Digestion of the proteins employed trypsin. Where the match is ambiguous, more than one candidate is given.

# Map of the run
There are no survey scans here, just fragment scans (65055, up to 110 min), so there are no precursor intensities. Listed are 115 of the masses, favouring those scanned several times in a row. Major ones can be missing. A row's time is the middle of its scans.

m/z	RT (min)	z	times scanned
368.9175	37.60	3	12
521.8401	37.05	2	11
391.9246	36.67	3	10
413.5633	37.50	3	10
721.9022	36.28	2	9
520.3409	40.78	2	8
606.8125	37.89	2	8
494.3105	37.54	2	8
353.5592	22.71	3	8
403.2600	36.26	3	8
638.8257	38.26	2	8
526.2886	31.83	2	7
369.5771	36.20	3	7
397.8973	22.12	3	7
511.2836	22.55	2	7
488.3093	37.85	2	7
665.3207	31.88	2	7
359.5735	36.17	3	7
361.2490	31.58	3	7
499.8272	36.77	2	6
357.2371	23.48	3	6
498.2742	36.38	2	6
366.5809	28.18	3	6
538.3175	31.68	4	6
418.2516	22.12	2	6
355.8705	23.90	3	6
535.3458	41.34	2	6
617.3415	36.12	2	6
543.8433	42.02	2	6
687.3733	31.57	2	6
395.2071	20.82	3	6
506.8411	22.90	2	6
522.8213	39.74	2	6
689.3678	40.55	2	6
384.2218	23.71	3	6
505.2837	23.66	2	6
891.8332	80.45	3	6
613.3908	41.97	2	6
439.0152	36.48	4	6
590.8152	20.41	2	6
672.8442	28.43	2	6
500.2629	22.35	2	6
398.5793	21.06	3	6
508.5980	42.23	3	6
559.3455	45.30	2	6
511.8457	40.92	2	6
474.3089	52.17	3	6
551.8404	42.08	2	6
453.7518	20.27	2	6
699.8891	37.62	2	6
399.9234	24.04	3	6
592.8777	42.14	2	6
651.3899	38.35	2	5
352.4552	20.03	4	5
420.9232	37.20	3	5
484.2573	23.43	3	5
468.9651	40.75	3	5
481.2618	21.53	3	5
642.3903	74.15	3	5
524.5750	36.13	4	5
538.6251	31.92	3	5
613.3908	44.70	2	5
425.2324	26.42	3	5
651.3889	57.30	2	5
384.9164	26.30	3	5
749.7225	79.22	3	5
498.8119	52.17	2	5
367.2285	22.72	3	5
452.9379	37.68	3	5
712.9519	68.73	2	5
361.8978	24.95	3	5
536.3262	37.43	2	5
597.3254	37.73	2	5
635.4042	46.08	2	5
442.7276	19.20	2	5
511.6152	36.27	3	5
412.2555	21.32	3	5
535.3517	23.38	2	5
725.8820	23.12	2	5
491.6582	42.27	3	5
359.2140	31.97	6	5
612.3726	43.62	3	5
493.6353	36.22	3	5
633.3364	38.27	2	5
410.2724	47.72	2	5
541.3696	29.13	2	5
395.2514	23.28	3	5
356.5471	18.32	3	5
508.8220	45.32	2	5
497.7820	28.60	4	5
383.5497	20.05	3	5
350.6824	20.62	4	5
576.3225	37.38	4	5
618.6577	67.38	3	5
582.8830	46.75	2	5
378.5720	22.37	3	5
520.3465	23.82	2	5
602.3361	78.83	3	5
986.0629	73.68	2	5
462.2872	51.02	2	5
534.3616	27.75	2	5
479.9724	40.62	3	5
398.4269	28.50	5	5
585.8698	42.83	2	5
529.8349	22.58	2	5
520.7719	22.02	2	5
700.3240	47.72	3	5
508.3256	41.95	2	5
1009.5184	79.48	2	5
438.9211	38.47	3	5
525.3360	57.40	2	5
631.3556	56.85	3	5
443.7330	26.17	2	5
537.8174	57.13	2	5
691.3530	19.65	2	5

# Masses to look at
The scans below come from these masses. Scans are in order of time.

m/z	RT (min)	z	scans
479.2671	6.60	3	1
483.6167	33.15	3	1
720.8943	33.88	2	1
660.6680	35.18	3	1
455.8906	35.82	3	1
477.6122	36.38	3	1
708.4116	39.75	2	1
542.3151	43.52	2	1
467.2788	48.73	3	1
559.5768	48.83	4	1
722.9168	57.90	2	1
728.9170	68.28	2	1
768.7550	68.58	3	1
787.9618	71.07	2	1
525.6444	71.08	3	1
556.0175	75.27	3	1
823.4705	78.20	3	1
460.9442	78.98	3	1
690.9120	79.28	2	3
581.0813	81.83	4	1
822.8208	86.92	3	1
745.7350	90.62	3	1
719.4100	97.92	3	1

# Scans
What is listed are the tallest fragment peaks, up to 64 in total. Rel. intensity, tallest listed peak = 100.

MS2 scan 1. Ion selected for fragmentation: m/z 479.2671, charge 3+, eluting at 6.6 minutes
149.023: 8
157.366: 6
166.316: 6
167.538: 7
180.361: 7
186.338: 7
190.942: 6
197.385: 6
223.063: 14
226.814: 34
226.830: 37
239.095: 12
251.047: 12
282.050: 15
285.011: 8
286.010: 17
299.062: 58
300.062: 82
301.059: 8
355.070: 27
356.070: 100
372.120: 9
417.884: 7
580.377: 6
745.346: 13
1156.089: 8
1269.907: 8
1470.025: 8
Peak annotations: -
Peptide matches: no peptide assigned

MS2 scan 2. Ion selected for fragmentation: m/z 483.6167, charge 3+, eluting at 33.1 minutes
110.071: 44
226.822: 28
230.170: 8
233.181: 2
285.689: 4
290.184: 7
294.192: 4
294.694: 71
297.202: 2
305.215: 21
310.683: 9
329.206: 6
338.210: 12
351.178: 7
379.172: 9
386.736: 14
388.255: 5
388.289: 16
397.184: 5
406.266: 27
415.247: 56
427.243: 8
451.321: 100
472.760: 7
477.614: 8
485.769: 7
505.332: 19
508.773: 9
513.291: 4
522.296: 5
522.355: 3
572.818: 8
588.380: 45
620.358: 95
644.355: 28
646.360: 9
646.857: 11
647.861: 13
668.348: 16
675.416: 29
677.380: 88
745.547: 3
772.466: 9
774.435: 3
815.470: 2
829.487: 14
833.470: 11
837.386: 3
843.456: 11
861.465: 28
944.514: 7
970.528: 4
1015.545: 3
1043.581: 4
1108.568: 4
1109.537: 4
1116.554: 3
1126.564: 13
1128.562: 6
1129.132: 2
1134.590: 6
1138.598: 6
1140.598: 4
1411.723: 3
Peak annotations: y1+ +K(+304.21) 451.321, y2+ +H 588.380, y2++ 294.694, y3+ +S 675.416, y3++ 338.210, y4+ +P 772.466, y4++ 386.736, y5+ +G 829.487, y5++ 415.247, y6+ +D 944.514, y6++ 472.760, y7+ +V 1043.581, y7++ 522.296, b1+ +(+304.21)-T 406.266, b2+ +V 505.332, b3+ +D 620.358, b4+ +G 677.380, b5+ +P 774.435, b6+ +S 861.465, y3-H2O++ 329.206, y7-H2O++ 513.291, b6-H2O+ 843.456, a6+ 833.470, parent-H2O+++ 477.614, internal GPSH 379.172, imm(H) 110.071, whole tag 305.215
Peptide matches:
  (+304.21)-TVDGPSHK(+304.21) (prob. 99%)

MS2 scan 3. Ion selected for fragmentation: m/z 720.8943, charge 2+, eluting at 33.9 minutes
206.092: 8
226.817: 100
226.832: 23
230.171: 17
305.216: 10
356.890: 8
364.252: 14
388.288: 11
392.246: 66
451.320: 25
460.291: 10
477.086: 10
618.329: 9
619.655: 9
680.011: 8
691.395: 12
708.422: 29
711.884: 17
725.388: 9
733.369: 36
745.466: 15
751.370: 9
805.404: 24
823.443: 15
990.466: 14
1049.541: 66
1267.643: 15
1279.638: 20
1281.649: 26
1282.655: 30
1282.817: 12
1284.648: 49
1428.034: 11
Peak annotations: y1+ +K(+304.21) 451.320, y3+ +QE 708.422, y4+ +D 823.443, y6+ +PE 1049.541, b1+ +(+304.21)-S 392.246, b4+ +PED 733.369, b6+ +QE 990.466, y3-NH3+ 691.395, a1+ 364.252, parent-H2O++ 711.884, whole tag 305.216
Peptide matches:
  (+304.21)-SPEDQEK(+304.21) (prob. 90%)

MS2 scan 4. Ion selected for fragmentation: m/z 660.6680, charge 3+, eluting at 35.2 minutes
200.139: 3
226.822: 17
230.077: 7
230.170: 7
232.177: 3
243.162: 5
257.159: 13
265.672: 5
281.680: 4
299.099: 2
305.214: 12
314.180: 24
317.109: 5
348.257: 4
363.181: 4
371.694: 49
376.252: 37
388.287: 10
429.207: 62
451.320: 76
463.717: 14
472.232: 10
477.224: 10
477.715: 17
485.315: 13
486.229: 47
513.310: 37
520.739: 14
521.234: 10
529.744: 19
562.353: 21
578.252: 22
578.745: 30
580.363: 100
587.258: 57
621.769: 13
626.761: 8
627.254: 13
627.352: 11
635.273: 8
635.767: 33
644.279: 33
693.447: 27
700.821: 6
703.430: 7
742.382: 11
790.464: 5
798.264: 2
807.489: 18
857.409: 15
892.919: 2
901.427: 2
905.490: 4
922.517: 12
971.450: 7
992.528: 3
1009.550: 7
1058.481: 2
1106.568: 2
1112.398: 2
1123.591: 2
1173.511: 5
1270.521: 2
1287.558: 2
Peak annotations: y1+ +K(+304.21) 451.320, y2+ +E 580.363, y3+ +L 693.447, y4+ +N 807.489, y5+ +D 922.517, y6+ +S 1009.550, y7+ +N 1123.591, b1+ +(+304.21)-A 376.252, b2+ +H 513.310, b2++ 257.159, b3+ +N 627.352, b3++ 314.180, b4+ +D 742.382, b4++ 371.694, b5+ +D 857.409, b5++ 429.207, b6+ +N 971.450, b6++ 486.229, b7+ +S 1058.481, b7++ 529.744, b8+ +D 1173.511, b8++ 587.258, b9+ +N 1287.558, b9++ 644.279, b10++ +L 700.821, y2-H2O+ 562.353, y2-H2O++ 281.680, y4-NH3+ 790.464, y5-NH3+ 905.490, y6-NH3+ 992.528, y7-NH3+ 1106.568, b4-NH3++ 363.181, b6-H2O++ 477.224, b6-NH3++ 477.715, b7-H2O++ 520.739, b7-NH3++ 521.234, b8-H2O++ 578.252, b8-NH3++ 578.745, b9-NH3+ 1270.521, b9-H2O++ 635.273, b9-NH3++ 635.767, a1+ 348.257, a2+ 485.315, internal ND 230.077, internal DNS-H2O 299.099, internal DNS 317.109, whole tag 305.214
Peptide matches:
  (+304.21)-AHNDDNSDNLEK(+304.21) (prob. 99%)

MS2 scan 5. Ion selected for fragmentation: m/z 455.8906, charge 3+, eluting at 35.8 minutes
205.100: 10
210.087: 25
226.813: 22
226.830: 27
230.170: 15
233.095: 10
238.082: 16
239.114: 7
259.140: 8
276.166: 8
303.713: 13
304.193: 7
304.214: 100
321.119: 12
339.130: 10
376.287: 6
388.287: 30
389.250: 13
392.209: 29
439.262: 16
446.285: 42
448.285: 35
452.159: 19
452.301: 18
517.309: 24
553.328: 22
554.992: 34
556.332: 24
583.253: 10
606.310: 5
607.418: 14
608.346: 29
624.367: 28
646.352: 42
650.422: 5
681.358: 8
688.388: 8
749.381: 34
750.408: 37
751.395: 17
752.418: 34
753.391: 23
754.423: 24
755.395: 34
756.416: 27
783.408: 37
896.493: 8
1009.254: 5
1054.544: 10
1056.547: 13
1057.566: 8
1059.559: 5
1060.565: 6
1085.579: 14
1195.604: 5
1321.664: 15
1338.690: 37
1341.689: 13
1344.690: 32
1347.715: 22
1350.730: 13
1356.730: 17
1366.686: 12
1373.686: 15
Peak annotations: -
Peptide matches: no confident match

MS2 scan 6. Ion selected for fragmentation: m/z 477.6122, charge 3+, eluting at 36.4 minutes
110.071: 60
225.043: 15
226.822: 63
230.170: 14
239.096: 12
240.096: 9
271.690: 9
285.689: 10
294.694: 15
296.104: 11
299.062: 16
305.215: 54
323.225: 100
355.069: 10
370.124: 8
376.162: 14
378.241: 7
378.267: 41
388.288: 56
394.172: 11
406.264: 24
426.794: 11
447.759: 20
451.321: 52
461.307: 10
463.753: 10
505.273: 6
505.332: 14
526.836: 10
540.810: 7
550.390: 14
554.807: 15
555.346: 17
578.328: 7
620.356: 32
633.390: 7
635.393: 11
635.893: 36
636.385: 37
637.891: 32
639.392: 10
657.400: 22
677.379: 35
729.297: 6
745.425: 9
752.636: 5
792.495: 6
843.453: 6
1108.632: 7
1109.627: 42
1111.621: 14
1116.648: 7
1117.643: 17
Against scan 2, this peptide measures about 18.01 Da lighter. Shared peaks include that scan's b1+, b2+, b3+, b4+, y1+ and y2++. Moved by the same mass, divided by the ion's charge: that scan's b6+ to 843.453, y3+ to 657.400, y6++ to 463.753.
Peak annotations: y1+ +K(+304.21) 451.321, y2++ +H 294.694, y3+ +S(-18.01) 657.400, y6++ +DGP 463.753, b1+ +(+304.21)-T 406.264, b2+ +V 505.332, b3+ +D 620.356, b4+ +G 677.379, b6+ +PS(-18.01) 843.453, y3-H2O+ 639.392, a1+ 378.267, imm(H) 110.071, whole tag 305.215
Peptide matches:
  (+304.21)-TVDGPS(-18.01)HK(+304.21) (prob. 90%)

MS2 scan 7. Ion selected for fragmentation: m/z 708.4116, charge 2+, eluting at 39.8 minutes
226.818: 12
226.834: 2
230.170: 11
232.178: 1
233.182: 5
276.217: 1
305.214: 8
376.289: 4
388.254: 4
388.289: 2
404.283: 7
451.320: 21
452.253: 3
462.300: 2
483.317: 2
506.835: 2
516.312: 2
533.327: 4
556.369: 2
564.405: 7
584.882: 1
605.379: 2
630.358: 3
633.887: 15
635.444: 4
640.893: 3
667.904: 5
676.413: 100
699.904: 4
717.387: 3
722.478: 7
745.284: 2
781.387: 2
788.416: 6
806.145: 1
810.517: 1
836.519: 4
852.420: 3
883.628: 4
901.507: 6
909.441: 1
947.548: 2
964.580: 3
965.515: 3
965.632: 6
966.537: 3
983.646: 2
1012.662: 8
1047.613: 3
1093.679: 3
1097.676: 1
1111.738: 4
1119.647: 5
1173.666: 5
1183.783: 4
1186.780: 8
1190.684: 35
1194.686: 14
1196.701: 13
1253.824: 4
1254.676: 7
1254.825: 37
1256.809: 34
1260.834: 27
Peak annotations: y1+ +K(+304.21) 451.320, y2+ +L 564.405, y3+ +A 635.444, y4+ +S 722.478, y5+ +N 836.519, y6+ +Q 964.580, b1+ +(+304.21)-M(+15.99) 452.253, b4+ +QNS 781.387, b5+ +A 852.420, b6+ +L 965.515, y6-NH3+ 947.548, b2-CH4SO+ 516.312, b3-CH4SO+ 630.358, b4-CH4SO+ 717.387, b6-CH4SO+ 901.507, parent-CH4SO++ 676.413, parent-NH3++ 699.904, whole tag 305.214
Peptide matches:
  (+304.21)-M(+15.99)QNSALK(+304.21) (prob. 90%)

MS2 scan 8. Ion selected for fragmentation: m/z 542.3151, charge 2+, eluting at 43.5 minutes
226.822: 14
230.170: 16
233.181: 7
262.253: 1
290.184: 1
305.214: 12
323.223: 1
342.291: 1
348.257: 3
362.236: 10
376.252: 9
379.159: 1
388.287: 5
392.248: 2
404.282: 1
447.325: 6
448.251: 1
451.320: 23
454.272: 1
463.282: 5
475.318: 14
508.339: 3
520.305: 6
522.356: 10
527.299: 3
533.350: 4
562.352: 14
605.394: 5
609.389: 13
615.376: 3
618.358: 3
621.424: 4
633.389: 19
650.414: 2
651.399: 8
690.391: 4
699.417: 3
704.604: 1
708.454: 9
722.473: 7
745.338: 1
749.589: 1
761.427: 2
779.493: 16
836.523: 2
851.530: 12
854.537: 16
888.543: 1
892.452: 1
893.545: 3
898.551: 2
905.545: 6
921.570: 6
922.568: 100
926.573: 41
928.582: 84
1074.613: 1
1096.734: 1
Peak annotations: -
Peptide matches: unassigned

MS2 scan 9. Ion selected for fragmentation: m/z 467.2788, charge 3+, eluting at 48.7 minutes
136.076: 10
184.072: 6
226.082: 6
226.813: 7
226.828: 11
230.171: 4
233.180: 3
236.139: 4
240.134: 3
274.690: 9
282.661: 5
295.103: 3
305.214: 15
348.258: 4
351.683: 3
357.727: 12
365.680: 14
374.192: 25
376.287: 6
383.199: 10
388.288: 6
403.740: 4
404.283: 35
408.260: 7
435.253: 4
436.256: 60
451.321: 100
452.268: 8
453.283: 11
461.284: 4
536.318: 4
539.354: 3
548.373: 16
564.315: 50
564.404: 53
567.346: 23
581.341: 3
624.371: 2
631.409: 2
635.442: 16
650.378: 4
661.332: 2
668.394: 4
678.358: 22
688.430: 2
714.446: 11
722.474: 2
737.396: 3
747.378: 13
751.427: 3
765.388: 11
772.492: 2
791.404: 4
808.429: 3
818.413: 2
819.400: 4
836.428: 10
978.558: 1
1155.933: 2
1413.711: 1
Relative to scan 7, the neutral mass is about 15.99 Da lighter. Shared peaks include that scan's y1+, y2+, y3+ and y4+. Moved by the same mass: scan 7's b1+ to 436.256, b4+ to 765.388, b5+ to 836.428.
Peak annotations: y1+ +K(+304.21) 451.321, y2+ +L 564.404, y3+ +A 635.442, y4+ +S 722.474, b1+ +(+304.21)-M 436.256, b2+ +Q 564.315, b3+ +N 678.358, b4+ +S 765.388, b5+ +A 836.428, b3-NH3+ 661.332, b4-H2O+ 747.378, b5-H2O+ 818.413, b5-NH3+ 819.400, a1+ 408.260, a2+ 536.318, a4+ 737.396, a5+ 808.429, whole tag 305.214
Peptide matches:
  (+304.21)-MQNSALK(+304.21) (prob. 99%)

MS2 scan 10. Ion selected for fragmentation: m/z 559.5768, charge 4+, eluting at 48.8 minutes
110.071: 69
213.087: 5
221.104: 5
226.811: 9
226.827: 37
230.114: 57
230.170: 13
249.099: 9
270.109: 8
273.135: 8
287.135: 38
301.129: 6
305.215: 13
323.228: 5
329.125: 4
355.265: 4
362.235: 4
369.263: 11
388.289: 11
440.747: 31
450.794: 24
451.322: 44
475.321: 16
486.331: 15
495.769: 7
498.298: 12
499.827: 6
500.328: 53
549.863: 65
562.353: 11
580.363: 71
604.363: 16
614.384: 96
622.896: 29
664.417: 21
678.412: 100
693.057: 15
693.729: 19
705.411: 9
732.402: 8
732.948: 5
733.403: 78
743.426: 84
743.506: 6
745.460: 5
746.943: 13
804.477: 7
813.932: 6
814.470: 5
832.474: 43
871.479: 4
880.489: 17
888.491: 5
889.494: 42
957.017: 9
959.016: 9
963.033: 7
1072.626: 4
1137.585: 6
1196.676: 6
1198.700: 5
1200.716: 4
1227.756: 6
Peak annotations: y1+ +K(+304.21) 451.322, y2+ +E 580.363, y3+ +Y 743.426, y4+ +H 880.489, y4++ 440.747, y6+ +EQ 1137.585, b1++ +(+304.21)-K(+304.21) 369.263, b2++ +Y 450.794, b3++ +V 500.328, b4++ +V 549.863, b5+ +E 1227.756, b5++ 614.384, b6++ +Q 678.412, b7++ +H 746.943, b7+++ 498.298, y2-H2O+ 562.353, y5-H2O++ 495.769, internal HY-CO 273.135, internal HY 301.129, imm(H) 110.071, whole tag 305.215
Peptide matches:
  (+304.21)-K(+304.21)YVVEQHYEK(+304.21) (prob. 99%)

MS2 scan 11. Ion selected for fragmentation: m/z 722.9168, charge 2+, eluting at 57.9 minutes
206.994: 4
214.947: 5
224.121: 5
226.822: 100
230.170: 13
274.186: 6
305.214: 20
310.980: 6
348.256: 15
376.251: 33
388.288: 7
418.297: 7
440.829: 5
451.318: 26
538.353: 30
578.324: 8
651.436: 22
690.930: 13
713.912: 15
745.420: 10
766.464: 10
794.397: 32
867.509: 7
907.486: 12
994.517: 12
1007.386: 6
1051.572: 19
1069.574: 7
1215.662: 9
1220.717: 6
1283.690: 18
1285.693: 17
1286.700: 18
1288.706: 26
Peak annotations: y1+ +K(+304.21) 451.318, y2+ +S 538.353, y3+ +I 651.436, y4+ +D 766.464, y5+ +T 867.509, y6+ +W(+15.99) 1069.574, b1+ +(+304.21)-A 376.251, b2+ +W(+15.99) 578.324, b4+ +TD 794.397, b5+ +I 907.486, b6+ +S 994.517, y6-H2O+ 1051.572, a1+ 348.256, parent-H2O++ 713.912, whole tag 305.214
Peptide matches:
  (+304.21)-AW(+15.99)TDISK(+304.21) (prob. 90%)

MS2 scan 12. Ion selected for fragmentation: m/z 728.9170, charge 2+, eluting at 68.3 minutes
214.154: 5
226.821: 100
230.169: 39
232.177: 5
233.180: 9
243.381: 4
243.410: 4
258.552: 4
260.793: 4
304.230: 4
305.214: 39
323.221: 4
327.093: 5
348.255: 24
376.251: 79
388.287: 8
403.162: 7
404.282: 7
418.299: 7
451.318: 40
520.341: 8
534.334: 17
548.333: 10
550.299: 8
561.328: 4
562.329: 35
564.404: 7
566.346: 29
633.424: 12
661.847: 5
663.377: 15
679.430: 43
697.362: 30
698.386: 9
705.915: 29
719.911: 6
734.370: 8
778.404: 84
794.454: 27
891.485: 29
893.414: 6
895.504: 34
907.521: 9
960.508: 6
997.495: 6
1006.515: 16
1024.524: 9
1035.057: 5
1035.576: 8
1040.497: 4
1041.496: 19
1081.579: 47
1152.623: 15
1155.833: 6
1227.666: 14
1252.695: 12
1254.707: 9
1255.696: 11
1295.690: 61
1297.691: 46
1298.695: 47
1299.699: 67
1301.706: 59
Relative to scan 11, the neutral mass is about 12.00 Da heavier. The peaks in common include scan 11's b1+ and y1+. Moved by the same mass: that scan's b6+ to 1006.515, y6+ to 1081.579.
Peak annotations: y1+ +K(+304.21) 451.318, y2+ +S(+27.99) 566.346, y3+ +I 679.430, y4+ +D 794.454, y5+ +T 895.504, y6+ +W 1081.579, b1+ +(+304.21)-A 376.251, b2+ +W 562.329, b3+ +T 663.377, b4+ +D 778.404, b5+ +I 891.485, b6+ +S(+27.99) 1006.515, y2-H2O+ 548.333, a1+ 348.255, a2+ 534.334, parent-H2O++ 719.911, internal WTD 403.162, whole tag 305.214
Peptide matches:
  (+304.21)-AWTDIS(+27.99)K(+304.21) (prob. 90%)

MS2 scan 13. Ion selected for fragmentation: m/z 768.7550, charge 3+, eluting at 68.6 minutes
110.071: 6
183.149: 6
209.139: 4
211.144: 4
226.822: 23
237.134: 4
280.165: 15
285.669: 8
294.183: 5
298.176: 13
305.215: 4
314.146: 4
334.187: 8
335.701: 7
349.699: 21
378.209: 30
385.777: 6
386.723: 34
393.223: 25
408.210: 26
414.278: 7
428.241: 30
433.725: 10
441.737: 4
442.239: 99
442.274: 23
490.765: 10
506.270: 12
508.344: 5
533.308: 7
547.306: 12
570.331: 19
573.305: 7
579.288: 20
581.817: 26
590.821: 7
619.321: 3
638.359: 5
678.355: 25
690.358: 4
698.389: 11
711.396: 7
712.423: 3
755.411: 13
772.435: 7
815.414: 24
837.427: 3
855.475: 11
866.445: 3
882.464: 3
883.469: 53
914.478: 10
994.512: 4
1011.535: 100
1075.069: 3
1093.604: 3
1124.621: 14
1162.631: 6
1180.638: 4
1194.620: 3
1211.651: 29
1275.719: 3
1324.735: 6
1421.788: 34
Peak annotations: y3+ +AFR 393.223, y5+ +AD 579.288, y6+ +V 678.355, y7+ +H 815.414, y7++ 408.210, y8+ +V 914.478, y9+ +P 1011.535, y9++ 506.270, y10+ +L 1124.621, y11+ +S 1211.651, y12+ +L 1324.735, y13+ +P 1421.788, y13++ 711.396, b1+ +(+304.21)-H 442.274, b2+ +Q 570.331, b2++ 285.669, b3+ +Q 698.389, b3++ 349.699, b4+ +G 755.411, b4++ 378.209, b5+ +Q 883.469, b5++ 442.239, b6++ +P 490.765, b7+ +L 1093.604, b7++ 547.306, b8+ +S 1180.638, b8++ 590.821, y9-NH3+ 994.512, y11-NH3+ 1194.620, b5-NH3+ 866.445, b5-NH3++ 433.725, b8-H2O+ 1162.631, b8-H2O++ 581.817, b9-H2O+ 1275.719, b9-H2O++ 638.359, a1+ 414.278, a5+ 855.475, internal PL-CO 183.149, internal VH-CO 209.139, internal PL 211.144, internal VH 237.134, internal PLS-H2O 280.165, internal PLS 298.176, internal QQG 314.146, internal PVH 334.187, internal PVHVAD 619.321, imm(H) 110.071, whole tag 305.215
Peptide matches:
  (+304.21)-HQQGQPLSLPVHVADAFR (prob. 99%)

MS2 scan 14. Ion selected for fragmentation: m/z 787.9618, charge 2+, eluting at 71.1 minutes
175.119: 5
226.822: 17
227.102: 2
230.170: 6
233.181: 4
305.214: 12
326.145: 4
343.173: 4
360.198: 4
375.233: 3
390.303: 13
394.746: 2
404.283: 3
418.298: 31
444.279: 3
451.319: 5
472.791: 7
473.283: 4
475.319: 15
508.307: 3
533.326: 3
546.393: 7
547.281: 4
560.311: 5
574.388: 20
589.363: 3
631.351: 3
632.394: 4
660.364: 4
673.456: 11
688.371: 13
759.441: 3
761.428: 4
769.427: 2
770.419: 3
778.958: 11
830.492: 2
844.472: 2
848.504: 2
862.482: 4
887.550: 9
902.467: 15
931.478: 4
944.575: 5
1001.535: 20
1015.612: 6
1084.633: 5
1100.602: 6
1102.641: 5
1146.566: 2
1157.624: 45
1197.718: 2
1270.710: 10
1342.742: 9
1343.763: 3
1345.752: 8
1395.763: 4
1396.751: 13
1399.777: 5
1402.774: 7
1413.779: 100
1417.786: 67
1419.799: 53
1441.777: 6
Peak annotations: y1+ +R 175.119, y3+ +QG 360.198, y4+ +L 473.283, y5+ +S 560.311, y6+ +A 631.351, y7+ +G 688.371, y9+ +DV 902.467, y10+ +V 1001.535, y11+ +V 1100.602, y12+ +G 1157.624, b1+ +(+304.21)-L 418.298, b2+ +G 475.319, b3+ +V 574.388, b4+ +V 673.456, b6+ +DV 887.550, b7+ +G 944.575, b8+ +A 1015.612, b9+ +S 1102.641, y3-NH3+ 343.173, y8-H2O+ 769.427, y8-NH3+ 770.419, b9-H2O+ 1084.633, b10-H2O+ 1197.718, a1+ 390.303, a3+ 546.393, parent-H2O++ 778.958, whole tag 305.214
Peptide matches:
  (+304.21)-LGVVDVGASLQGR (prob. 99%)
Likely interfering peptide: (+304.21)-VEVETPEENTGDVIGDLSR, charge 3, m/z 788.40; its peaks: y3+ 375.233, b2+ 533.326, y5+ 547.281, b3+ 632.394, y6+ 660.364, b5+ 862.482, y9+ 931.478, y11+ 1146.566

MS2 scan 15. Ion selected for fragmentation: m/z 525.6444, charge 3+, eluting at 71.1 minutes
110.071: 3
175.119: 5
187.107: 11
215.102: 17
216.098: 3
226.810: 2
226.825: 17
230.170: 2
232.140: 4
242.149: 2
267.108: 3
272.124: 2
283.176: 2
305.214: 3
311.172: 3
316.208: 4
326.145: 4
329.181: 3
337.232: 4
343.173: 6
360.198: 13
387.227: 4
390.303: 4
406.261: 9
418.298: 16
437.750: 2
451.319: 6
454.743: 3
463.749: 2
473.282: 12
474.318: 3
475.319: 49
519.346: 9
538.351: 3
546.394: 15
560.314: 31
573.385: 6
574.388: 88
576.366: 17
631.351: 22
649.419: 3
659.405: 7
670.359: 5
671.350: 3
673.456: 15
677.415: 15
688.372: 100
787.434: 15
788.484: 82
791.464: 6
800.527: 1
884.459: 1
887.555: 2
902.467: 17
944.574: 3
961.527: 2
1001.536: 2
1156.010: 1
Same neutral mass as scan 14, at another charge and at about the same time. Shared peaks include that scan's y1+, y3+, y4+, y5+, y6+, y7+, y9+ and y10+.
Peak annotations: y1+ +R 175.119, y2+ +G 232.140, y3+ +Q 360.198, y4+ +L 473.282, y5+ +S 560.314, y6+ +A 631.351, y7+ +G 688.372, y8+ +V 787.434, y9+ +D 902.467, y10+ +V 1001.536, b1+ +(+304.21)-L 418.298, b2+ +G 475.319, b3+ +V 574.388, b4+ +V 673.456, b5+ +D 788.484, b6+ +V 887.555, b7+ +G 944.574, y3-NH3+ 343.173, y7-H2O+ 670.359, y7-NH3+ 671.350, y9-H2O+ 884.459, a1+ 390.303, a3+ 546.394, internal VD-CO 187.107, internal VD 215.102, internal GAS 216.098, internal LQ 242.149, internal DVG 272.124, internal SLQ-H2O 311.172, internal SLQ 329.181, whole tag 305.214
Peptide matches:
  (+304.21)-LGVVDVGASLQGR (prob. 99%)

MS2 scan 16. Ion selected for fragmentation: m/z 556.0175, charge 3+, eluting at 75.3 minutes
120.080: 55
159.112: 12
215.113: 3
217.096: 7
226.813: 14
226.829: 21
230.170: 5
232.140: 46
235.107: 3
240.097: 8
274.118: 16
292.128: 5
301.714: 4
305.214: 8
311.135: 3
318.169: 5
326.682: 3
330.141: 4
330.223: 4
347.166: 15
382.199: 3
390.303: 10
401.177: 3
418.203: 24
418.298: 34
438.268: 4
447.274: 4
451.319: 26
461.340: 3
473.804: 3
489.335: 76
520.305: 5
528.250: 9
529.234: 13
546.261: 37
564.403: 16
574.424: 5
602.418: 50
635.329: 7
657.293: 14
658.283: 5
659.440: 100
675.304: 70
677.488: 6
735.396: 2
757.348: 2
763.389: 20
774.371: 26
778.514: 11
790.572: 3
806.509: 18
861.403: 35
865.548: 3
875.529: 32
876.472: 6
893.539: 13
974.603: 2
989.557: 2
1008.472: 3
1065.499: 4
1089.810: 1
Peak annotations: y1+ +K(+304.21) 451.319, y2+ +I 564.403, y3+ +L 677.488, y4+ +L 790.572, b2+ +(+304.21)-SQ 520.305, b3+ +D 635.329, b4+ +Q 763.389, b5+ +L 876.472, b6+ +L 989.557, a4+ 735.396, whole tag 305.214
Peptide matches:
  (+304.21)-SQDQLLLIK(+304.21) (prob. 90%)
Likely interfering peptide: (+304.21)-LALGFSVEQADGR, charge 3, m/z 556.31; its peaks: y2+ 232.140, y3+ 347.166, y4+ 418.203, b2+ 489.335, y5+ 546.261, b3+ 602.418, b4+ 659.440, y6+ 675.304, y7+ 774.371, b5+ 806.509, y8+ 861.403, b6+ 893.539, y9+ 1008.472, y10+ 1065.499

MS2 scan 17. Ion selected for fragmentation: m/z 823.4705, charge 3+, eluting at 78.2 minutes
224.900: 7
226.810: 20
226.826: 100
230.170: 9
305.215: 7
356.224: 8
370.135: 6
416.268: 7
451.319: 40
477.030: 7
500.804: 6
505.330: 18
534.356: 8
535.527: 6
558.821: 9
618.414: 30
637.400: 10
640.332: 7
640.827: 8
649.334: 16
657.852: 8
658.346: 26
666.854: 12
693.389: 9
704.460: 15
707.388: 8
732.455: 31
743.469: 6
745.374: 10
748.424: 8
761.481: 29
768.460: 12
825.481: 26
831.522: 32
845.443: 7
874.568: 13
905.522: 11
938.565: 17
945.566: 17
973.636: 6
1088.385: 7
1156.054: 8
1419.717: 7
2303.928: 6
Peak annotations: y1+ +K(+304.21) 451.319, y3++ +LM(+15.99) 356.224, y4+ +G 768.460, y5+ +G 825.481, y6+ +L 938.565, b2+ +(+304.21)-TV 505.330, b3+ +I 618.414, b4+ +N 732.455, b5+ +V 831.522, b6+ +N 945.566, y2-CH4SO+ 534.356, y5-CH4SO+ 761.481, y6-CH4SO+ 874.568, y7-CH4SO+ 973.636, a4+ 704.460, whole tag 305.215
Peptide matches:
  (+304.21)-TVINVNNGDTVVLGGLM(+15.99)K(+304.21) (prob. 99%)

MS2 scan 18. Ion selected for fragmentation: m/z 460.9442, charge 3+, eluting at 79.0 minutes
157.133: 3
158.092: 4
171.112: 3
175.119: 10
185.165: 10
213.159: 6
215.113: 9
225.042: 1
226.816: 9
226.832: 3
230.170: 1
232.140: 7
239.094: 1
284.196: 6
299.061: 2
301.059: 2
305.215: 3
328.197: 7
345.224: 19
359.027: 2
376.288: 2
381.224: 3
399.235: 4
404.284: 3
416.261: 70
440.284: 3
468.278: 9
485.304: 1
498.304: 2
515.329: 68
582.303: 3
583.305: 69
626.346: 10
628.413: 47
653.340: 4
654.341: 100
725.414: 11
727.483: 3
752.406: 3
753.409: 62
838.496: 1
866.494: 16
Peak annotations: y1+ +R 175.119, y2+ +G 232.140, y3+ +I 345.224, y4+ +A 416.261, y5+ +V 515.329, y6+ +L 628.413, y7+ +V 727.483, b1+ +(+304.21)-Y 468.278, b2+ +D 583.305, b3+ +A 654.341, b4+ +V 753.409, b5+ +L 866.494, y1-NH3+ 158.092, y2-NH3+ 215.113, y3-NH3+ 328.197, y4-NH3+ 399.235, y5-NH3+ 498.304, a1+ 440.284, a3+ 626.346, a4+ 725.414, a5+ 838.496, internal AV 171.112, internal VL-CO 185.165, internal VL 213.159, internal AVL 284.196, whole tag 305.215
Peptide matches:
  (+304.21)-YDAVLVAIGR (prob. 99%)

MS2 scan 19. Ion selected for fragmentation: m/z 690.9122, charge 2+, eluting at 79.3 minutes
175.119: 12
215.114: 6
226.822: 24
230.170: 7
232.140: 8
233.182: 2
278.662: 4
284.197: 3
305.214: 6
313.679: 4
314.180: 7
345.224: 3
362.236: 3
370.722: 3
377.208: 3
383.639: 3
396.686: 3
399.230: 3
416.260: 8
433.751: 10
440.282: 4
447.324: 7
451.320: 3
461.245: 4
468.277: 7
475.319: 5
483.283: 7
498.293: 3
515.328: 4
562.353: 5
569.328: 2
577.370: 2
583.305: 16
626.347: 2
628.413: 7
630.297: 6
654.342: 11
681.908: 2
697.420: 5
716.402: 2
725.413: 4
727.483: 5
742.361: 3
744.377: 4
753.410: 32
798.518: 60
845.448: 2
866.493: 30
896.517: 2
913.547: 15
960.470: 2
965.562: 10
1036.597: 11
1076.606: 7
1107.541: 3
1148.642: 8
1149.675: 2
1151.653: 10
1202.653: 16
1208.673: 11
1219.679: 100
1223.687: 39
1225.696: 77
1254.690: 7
The same neutral mass as scan 18, at another charge and at about the same time. The peaks in common include scan 18's b5+, y1+, y2+, y3+, y4+, y5+, y6+ and y7+.
Peak annotations: y1+ +R 175.119, y2+ +G 232.140, y3+ +I 345.224, y4+ +A 416.260, y5+ +V 515.328, y6+ +L 628.413, y7+ +V 727.483, y8+ +A 798.518, y9+ +D 913.547, b1+ +(+304.21)-Y 468.277, b2+ +D 583.305, b3+ +A 654.342, b4+ +V 753.410, b5+ +L 866.493, b6+ +V 965.562, b7+ +A 1036.597, b8+ +I 1149.675, y2-NH3+ 215.114, y4-NH3+ 399.230, y9-NH3+ 896.517, a1+ 440.282, a3+ 626.347, a4+ 725.413, parent-H2O++ 681.908, internal AVL 284.197, whole tag 305.214
Peptide matches:
  (+304.21)-YDAVLVAIGR (prob. 99%)
Likely interfering peptide: (+304.21)-HNALLIFDEVQTGVGR, charge 3, m/z 691.72; its peaks: y7+ 716.402, y8+ 845.448, y9+ 960.470, y10+ 1107.541

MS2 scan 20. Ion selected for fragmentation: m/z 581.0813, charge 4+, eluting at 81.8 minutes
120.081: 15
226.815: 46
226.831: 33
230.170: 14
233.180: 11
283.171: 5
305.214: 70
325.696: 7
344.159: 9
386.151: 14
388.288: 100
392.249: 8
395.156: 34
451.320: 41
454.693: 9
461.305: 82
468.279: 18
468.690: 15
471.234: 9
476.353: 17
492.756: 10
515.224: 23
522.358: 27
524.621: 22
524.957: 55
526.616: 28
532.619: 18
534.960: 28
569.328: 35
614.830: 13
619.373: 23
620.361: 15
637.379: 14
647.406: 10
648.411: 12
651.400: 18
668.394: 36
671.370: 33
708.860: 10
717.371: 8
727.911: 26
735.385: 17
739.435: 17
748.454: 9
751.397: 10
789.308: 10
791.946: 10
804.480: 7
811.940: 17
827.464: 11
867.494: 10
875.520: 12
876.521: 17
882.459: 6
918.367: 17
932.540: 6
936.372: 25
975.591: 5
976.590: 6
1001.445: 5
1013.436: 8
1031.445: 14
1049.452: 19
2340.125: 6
Peak annotations: y1+ +K(+304.21) 451.320, y7++ 614.830, y8++ +L 671.370, y9++ +L 727.911, y10++ +Q 791.946, y11++ +A 827.464, b1+ +(+304.21)-Y 468.279, b2+ +T 569.328, b3+ +V 668.394, b4+ +A 739.435, b5+ +Q 867.494, b11++ 811.940, imm(F) 120.081, whole tag 305.214
Peptide matches:
  (+304.21)-YTVAQLLEREDFTK(+304.21) (prob. 99%)
Likely interfering peptide: (+304.21)-LM(+15.99)DAVTYYLPSPAEK(+304.21), charge 4, m/z 581.32; its peaks: y3+ 651.400, y4+ 748.454, b4+ 751.397, y6+ 932.540

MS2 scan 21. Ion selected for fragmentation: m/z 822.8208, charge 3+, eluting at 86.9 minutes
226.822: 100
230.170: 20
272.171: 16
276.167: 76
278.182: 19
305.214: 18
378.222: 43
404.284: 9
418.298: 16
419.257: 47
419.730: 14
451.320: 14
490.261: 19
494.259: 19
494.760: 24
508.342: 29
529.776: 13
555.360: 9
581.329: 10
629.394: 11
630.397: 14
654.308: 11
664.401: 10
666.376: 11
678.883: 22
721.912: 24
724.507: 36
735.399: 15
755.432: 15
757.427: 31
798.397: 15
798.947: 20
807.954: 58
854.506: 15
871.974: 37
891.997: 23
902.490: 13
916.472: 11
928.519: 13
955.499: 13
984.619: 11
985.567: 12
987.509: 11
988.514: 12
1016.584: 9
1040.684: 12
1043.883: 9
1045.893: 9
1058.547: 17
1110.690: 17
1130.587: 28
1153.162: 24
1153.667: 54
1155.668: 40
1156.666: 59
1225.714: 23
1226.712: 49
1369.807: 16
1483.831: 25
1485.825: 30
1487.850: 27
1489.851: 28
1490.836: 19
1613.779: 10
Peak annotations: y2+ +PR 272.171, y6+ 724.507, y10+ 1110.690, y11+ +D 1225.714, b2+ +(+304.21)-FE 581.329, b6++ 678.883, b10++ 871.974, b11++ +I 928.519, whole tag 305.214
Peptide matches:
  (+304.21)-FEVEK(+304.21)DTIGDIIILPR (prob. 90%)
Likely interfering peptide: (+304.21)-VFDSYAAAWADLNNDGK(+304.21), charge 3, m/z 822.42; its peaks: y1+ 451.320, y2+ 508.342, b3+ 666.376, b5+ 916.472, b6+ 987.509, b7+ 1058.547

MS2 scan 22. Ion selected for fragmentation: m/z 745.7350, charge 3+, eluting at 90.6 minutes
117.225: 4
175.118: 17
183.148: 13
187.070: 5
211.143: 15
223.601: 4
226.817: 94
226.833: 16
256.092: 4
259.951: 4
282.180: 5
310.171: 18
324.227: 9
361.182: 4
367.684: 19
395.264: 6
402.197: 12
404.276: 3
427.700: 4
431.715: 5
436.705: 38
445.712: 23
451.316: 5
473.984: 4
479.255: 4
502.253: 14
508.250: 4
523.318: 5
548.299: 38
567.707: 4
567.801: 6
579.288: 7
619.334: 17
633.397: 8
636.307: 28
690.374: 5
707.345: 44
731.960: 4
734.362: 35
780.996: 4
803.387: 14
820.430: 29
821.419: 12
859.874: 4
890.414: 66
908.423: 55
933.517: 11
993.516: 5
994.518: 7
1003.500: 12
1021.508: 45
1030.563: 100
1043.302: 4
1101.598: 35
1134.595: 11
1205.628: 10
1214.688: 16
Peak annotations: y1+ +R 175.118, y3+ +AD 361.182, y4+ +F 508.250, y5+ +A 579.288, y6+ +G 636.307, y7+ +A 707.345, y8+ +L 820.430, y9+ +L 933.517, y10+ +P 1030.563, y11+ +A 1101.598, y12+ +I 1214.688, b3+ +(+304.21)-GGE 548.299, b4+ +A 619.334, b5+ +D 734.362, b7+ +SS 908.423, b8+ +L 1021.508, b9+ +I 1134.595, b10+ +A 1205.628, b6-H2O+ 803.387, b7-H2O+ 890.414, b8-H2O+ 1003.500, a8+ 993.516, internal PL-CO 183.148, internal GE 187.070, internal PL 211.143, internal IAP 282.180, internal PLL 324.227, internal LIAP 395.264, internal PLLAGA 523.318
Peptide matches:
  (+304.21)-GGEADSSLIAPLLAGAFADR (prob. 99%)

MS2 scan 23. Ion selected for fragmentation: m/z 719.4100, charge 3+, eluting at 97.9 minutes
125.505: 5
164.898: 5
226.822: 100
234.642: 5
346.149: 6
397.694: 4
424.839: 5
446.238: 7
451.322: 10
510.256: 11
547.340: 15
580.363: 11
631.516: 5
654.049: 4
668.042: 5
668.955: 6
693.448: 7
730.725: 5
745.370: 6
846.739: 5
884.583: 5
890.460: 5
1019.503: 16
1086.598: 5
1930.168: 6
Peak annotations: y1+ +K(+304.21) 451.322, y2+ +E 580.363, y3+ +L 693.448, b2+ +(+304.21)-EL 547.340, b5+ +PMD 890.460, b6+ +E 1019.503
Peptide matches:
  (+304.21)-ELPMDEIFAILEK(+304.21) (prob. 99%)

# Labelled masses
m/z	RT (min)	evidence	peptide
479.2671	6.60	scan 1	not assigned
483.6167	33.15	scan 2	(+304.21)-TVDGPSHK(+304.21)
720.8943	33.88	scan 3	(+304.21)-SPEDQEK(+304.21)
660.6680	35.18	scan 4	(+304.21)-AHNDDNSDNLEK(+304.21)
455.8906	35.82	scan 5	not assigned
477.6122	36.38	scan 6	(+304.21)-TVDGPS(-18.01)HK(+304.21)
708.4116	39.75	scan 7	(+304.21)-M(+15.99)QNSALK(+304.21)
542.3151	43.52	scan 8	not assigned
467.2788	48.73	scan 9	(+304.21)-MQNSALK(+304.21)
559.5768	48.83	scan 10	(+304.21)-K(+304.21)YVVEQHYEK(+304.21)
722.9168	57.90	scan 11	(+304.21)-AW(+15.99)TDISK(+304.21)
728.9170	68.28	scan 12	(+304.21)-AWTDIS(+27.99)K(+304.21)
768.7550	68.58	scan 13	(+304.21)-HQQGQPLSLPVHVADAFR
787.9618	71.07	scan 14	(+304.21)-LGVVDVGASLQGR
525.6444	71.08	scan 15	(+304.21)-LGVVDVGASLQGR
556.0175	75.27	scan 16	(+304.21)-SQDQLLLIK(+304.21)
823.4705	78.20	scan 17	(+304.21)-TVINVNNGDTVVLGGLM(+15.99)K(+304.21)
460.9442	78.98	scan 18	(+304.21)-YDAVLVAIGR
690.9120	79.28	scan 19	(+304.21)-YDAVLVAIGR
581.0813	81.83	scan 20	(+304.21)-YTVAQLLEREDFTK(+304.21)
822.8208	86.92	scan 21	(+304.21)-FEVEK(+304.21)DTIGDIIILPR
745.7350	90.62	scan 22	(+304.21)-GGEADSSLIAPLLAGAFADR
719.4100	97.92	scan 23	(+304.21)-ELPMDEIFAILEK(+304.21)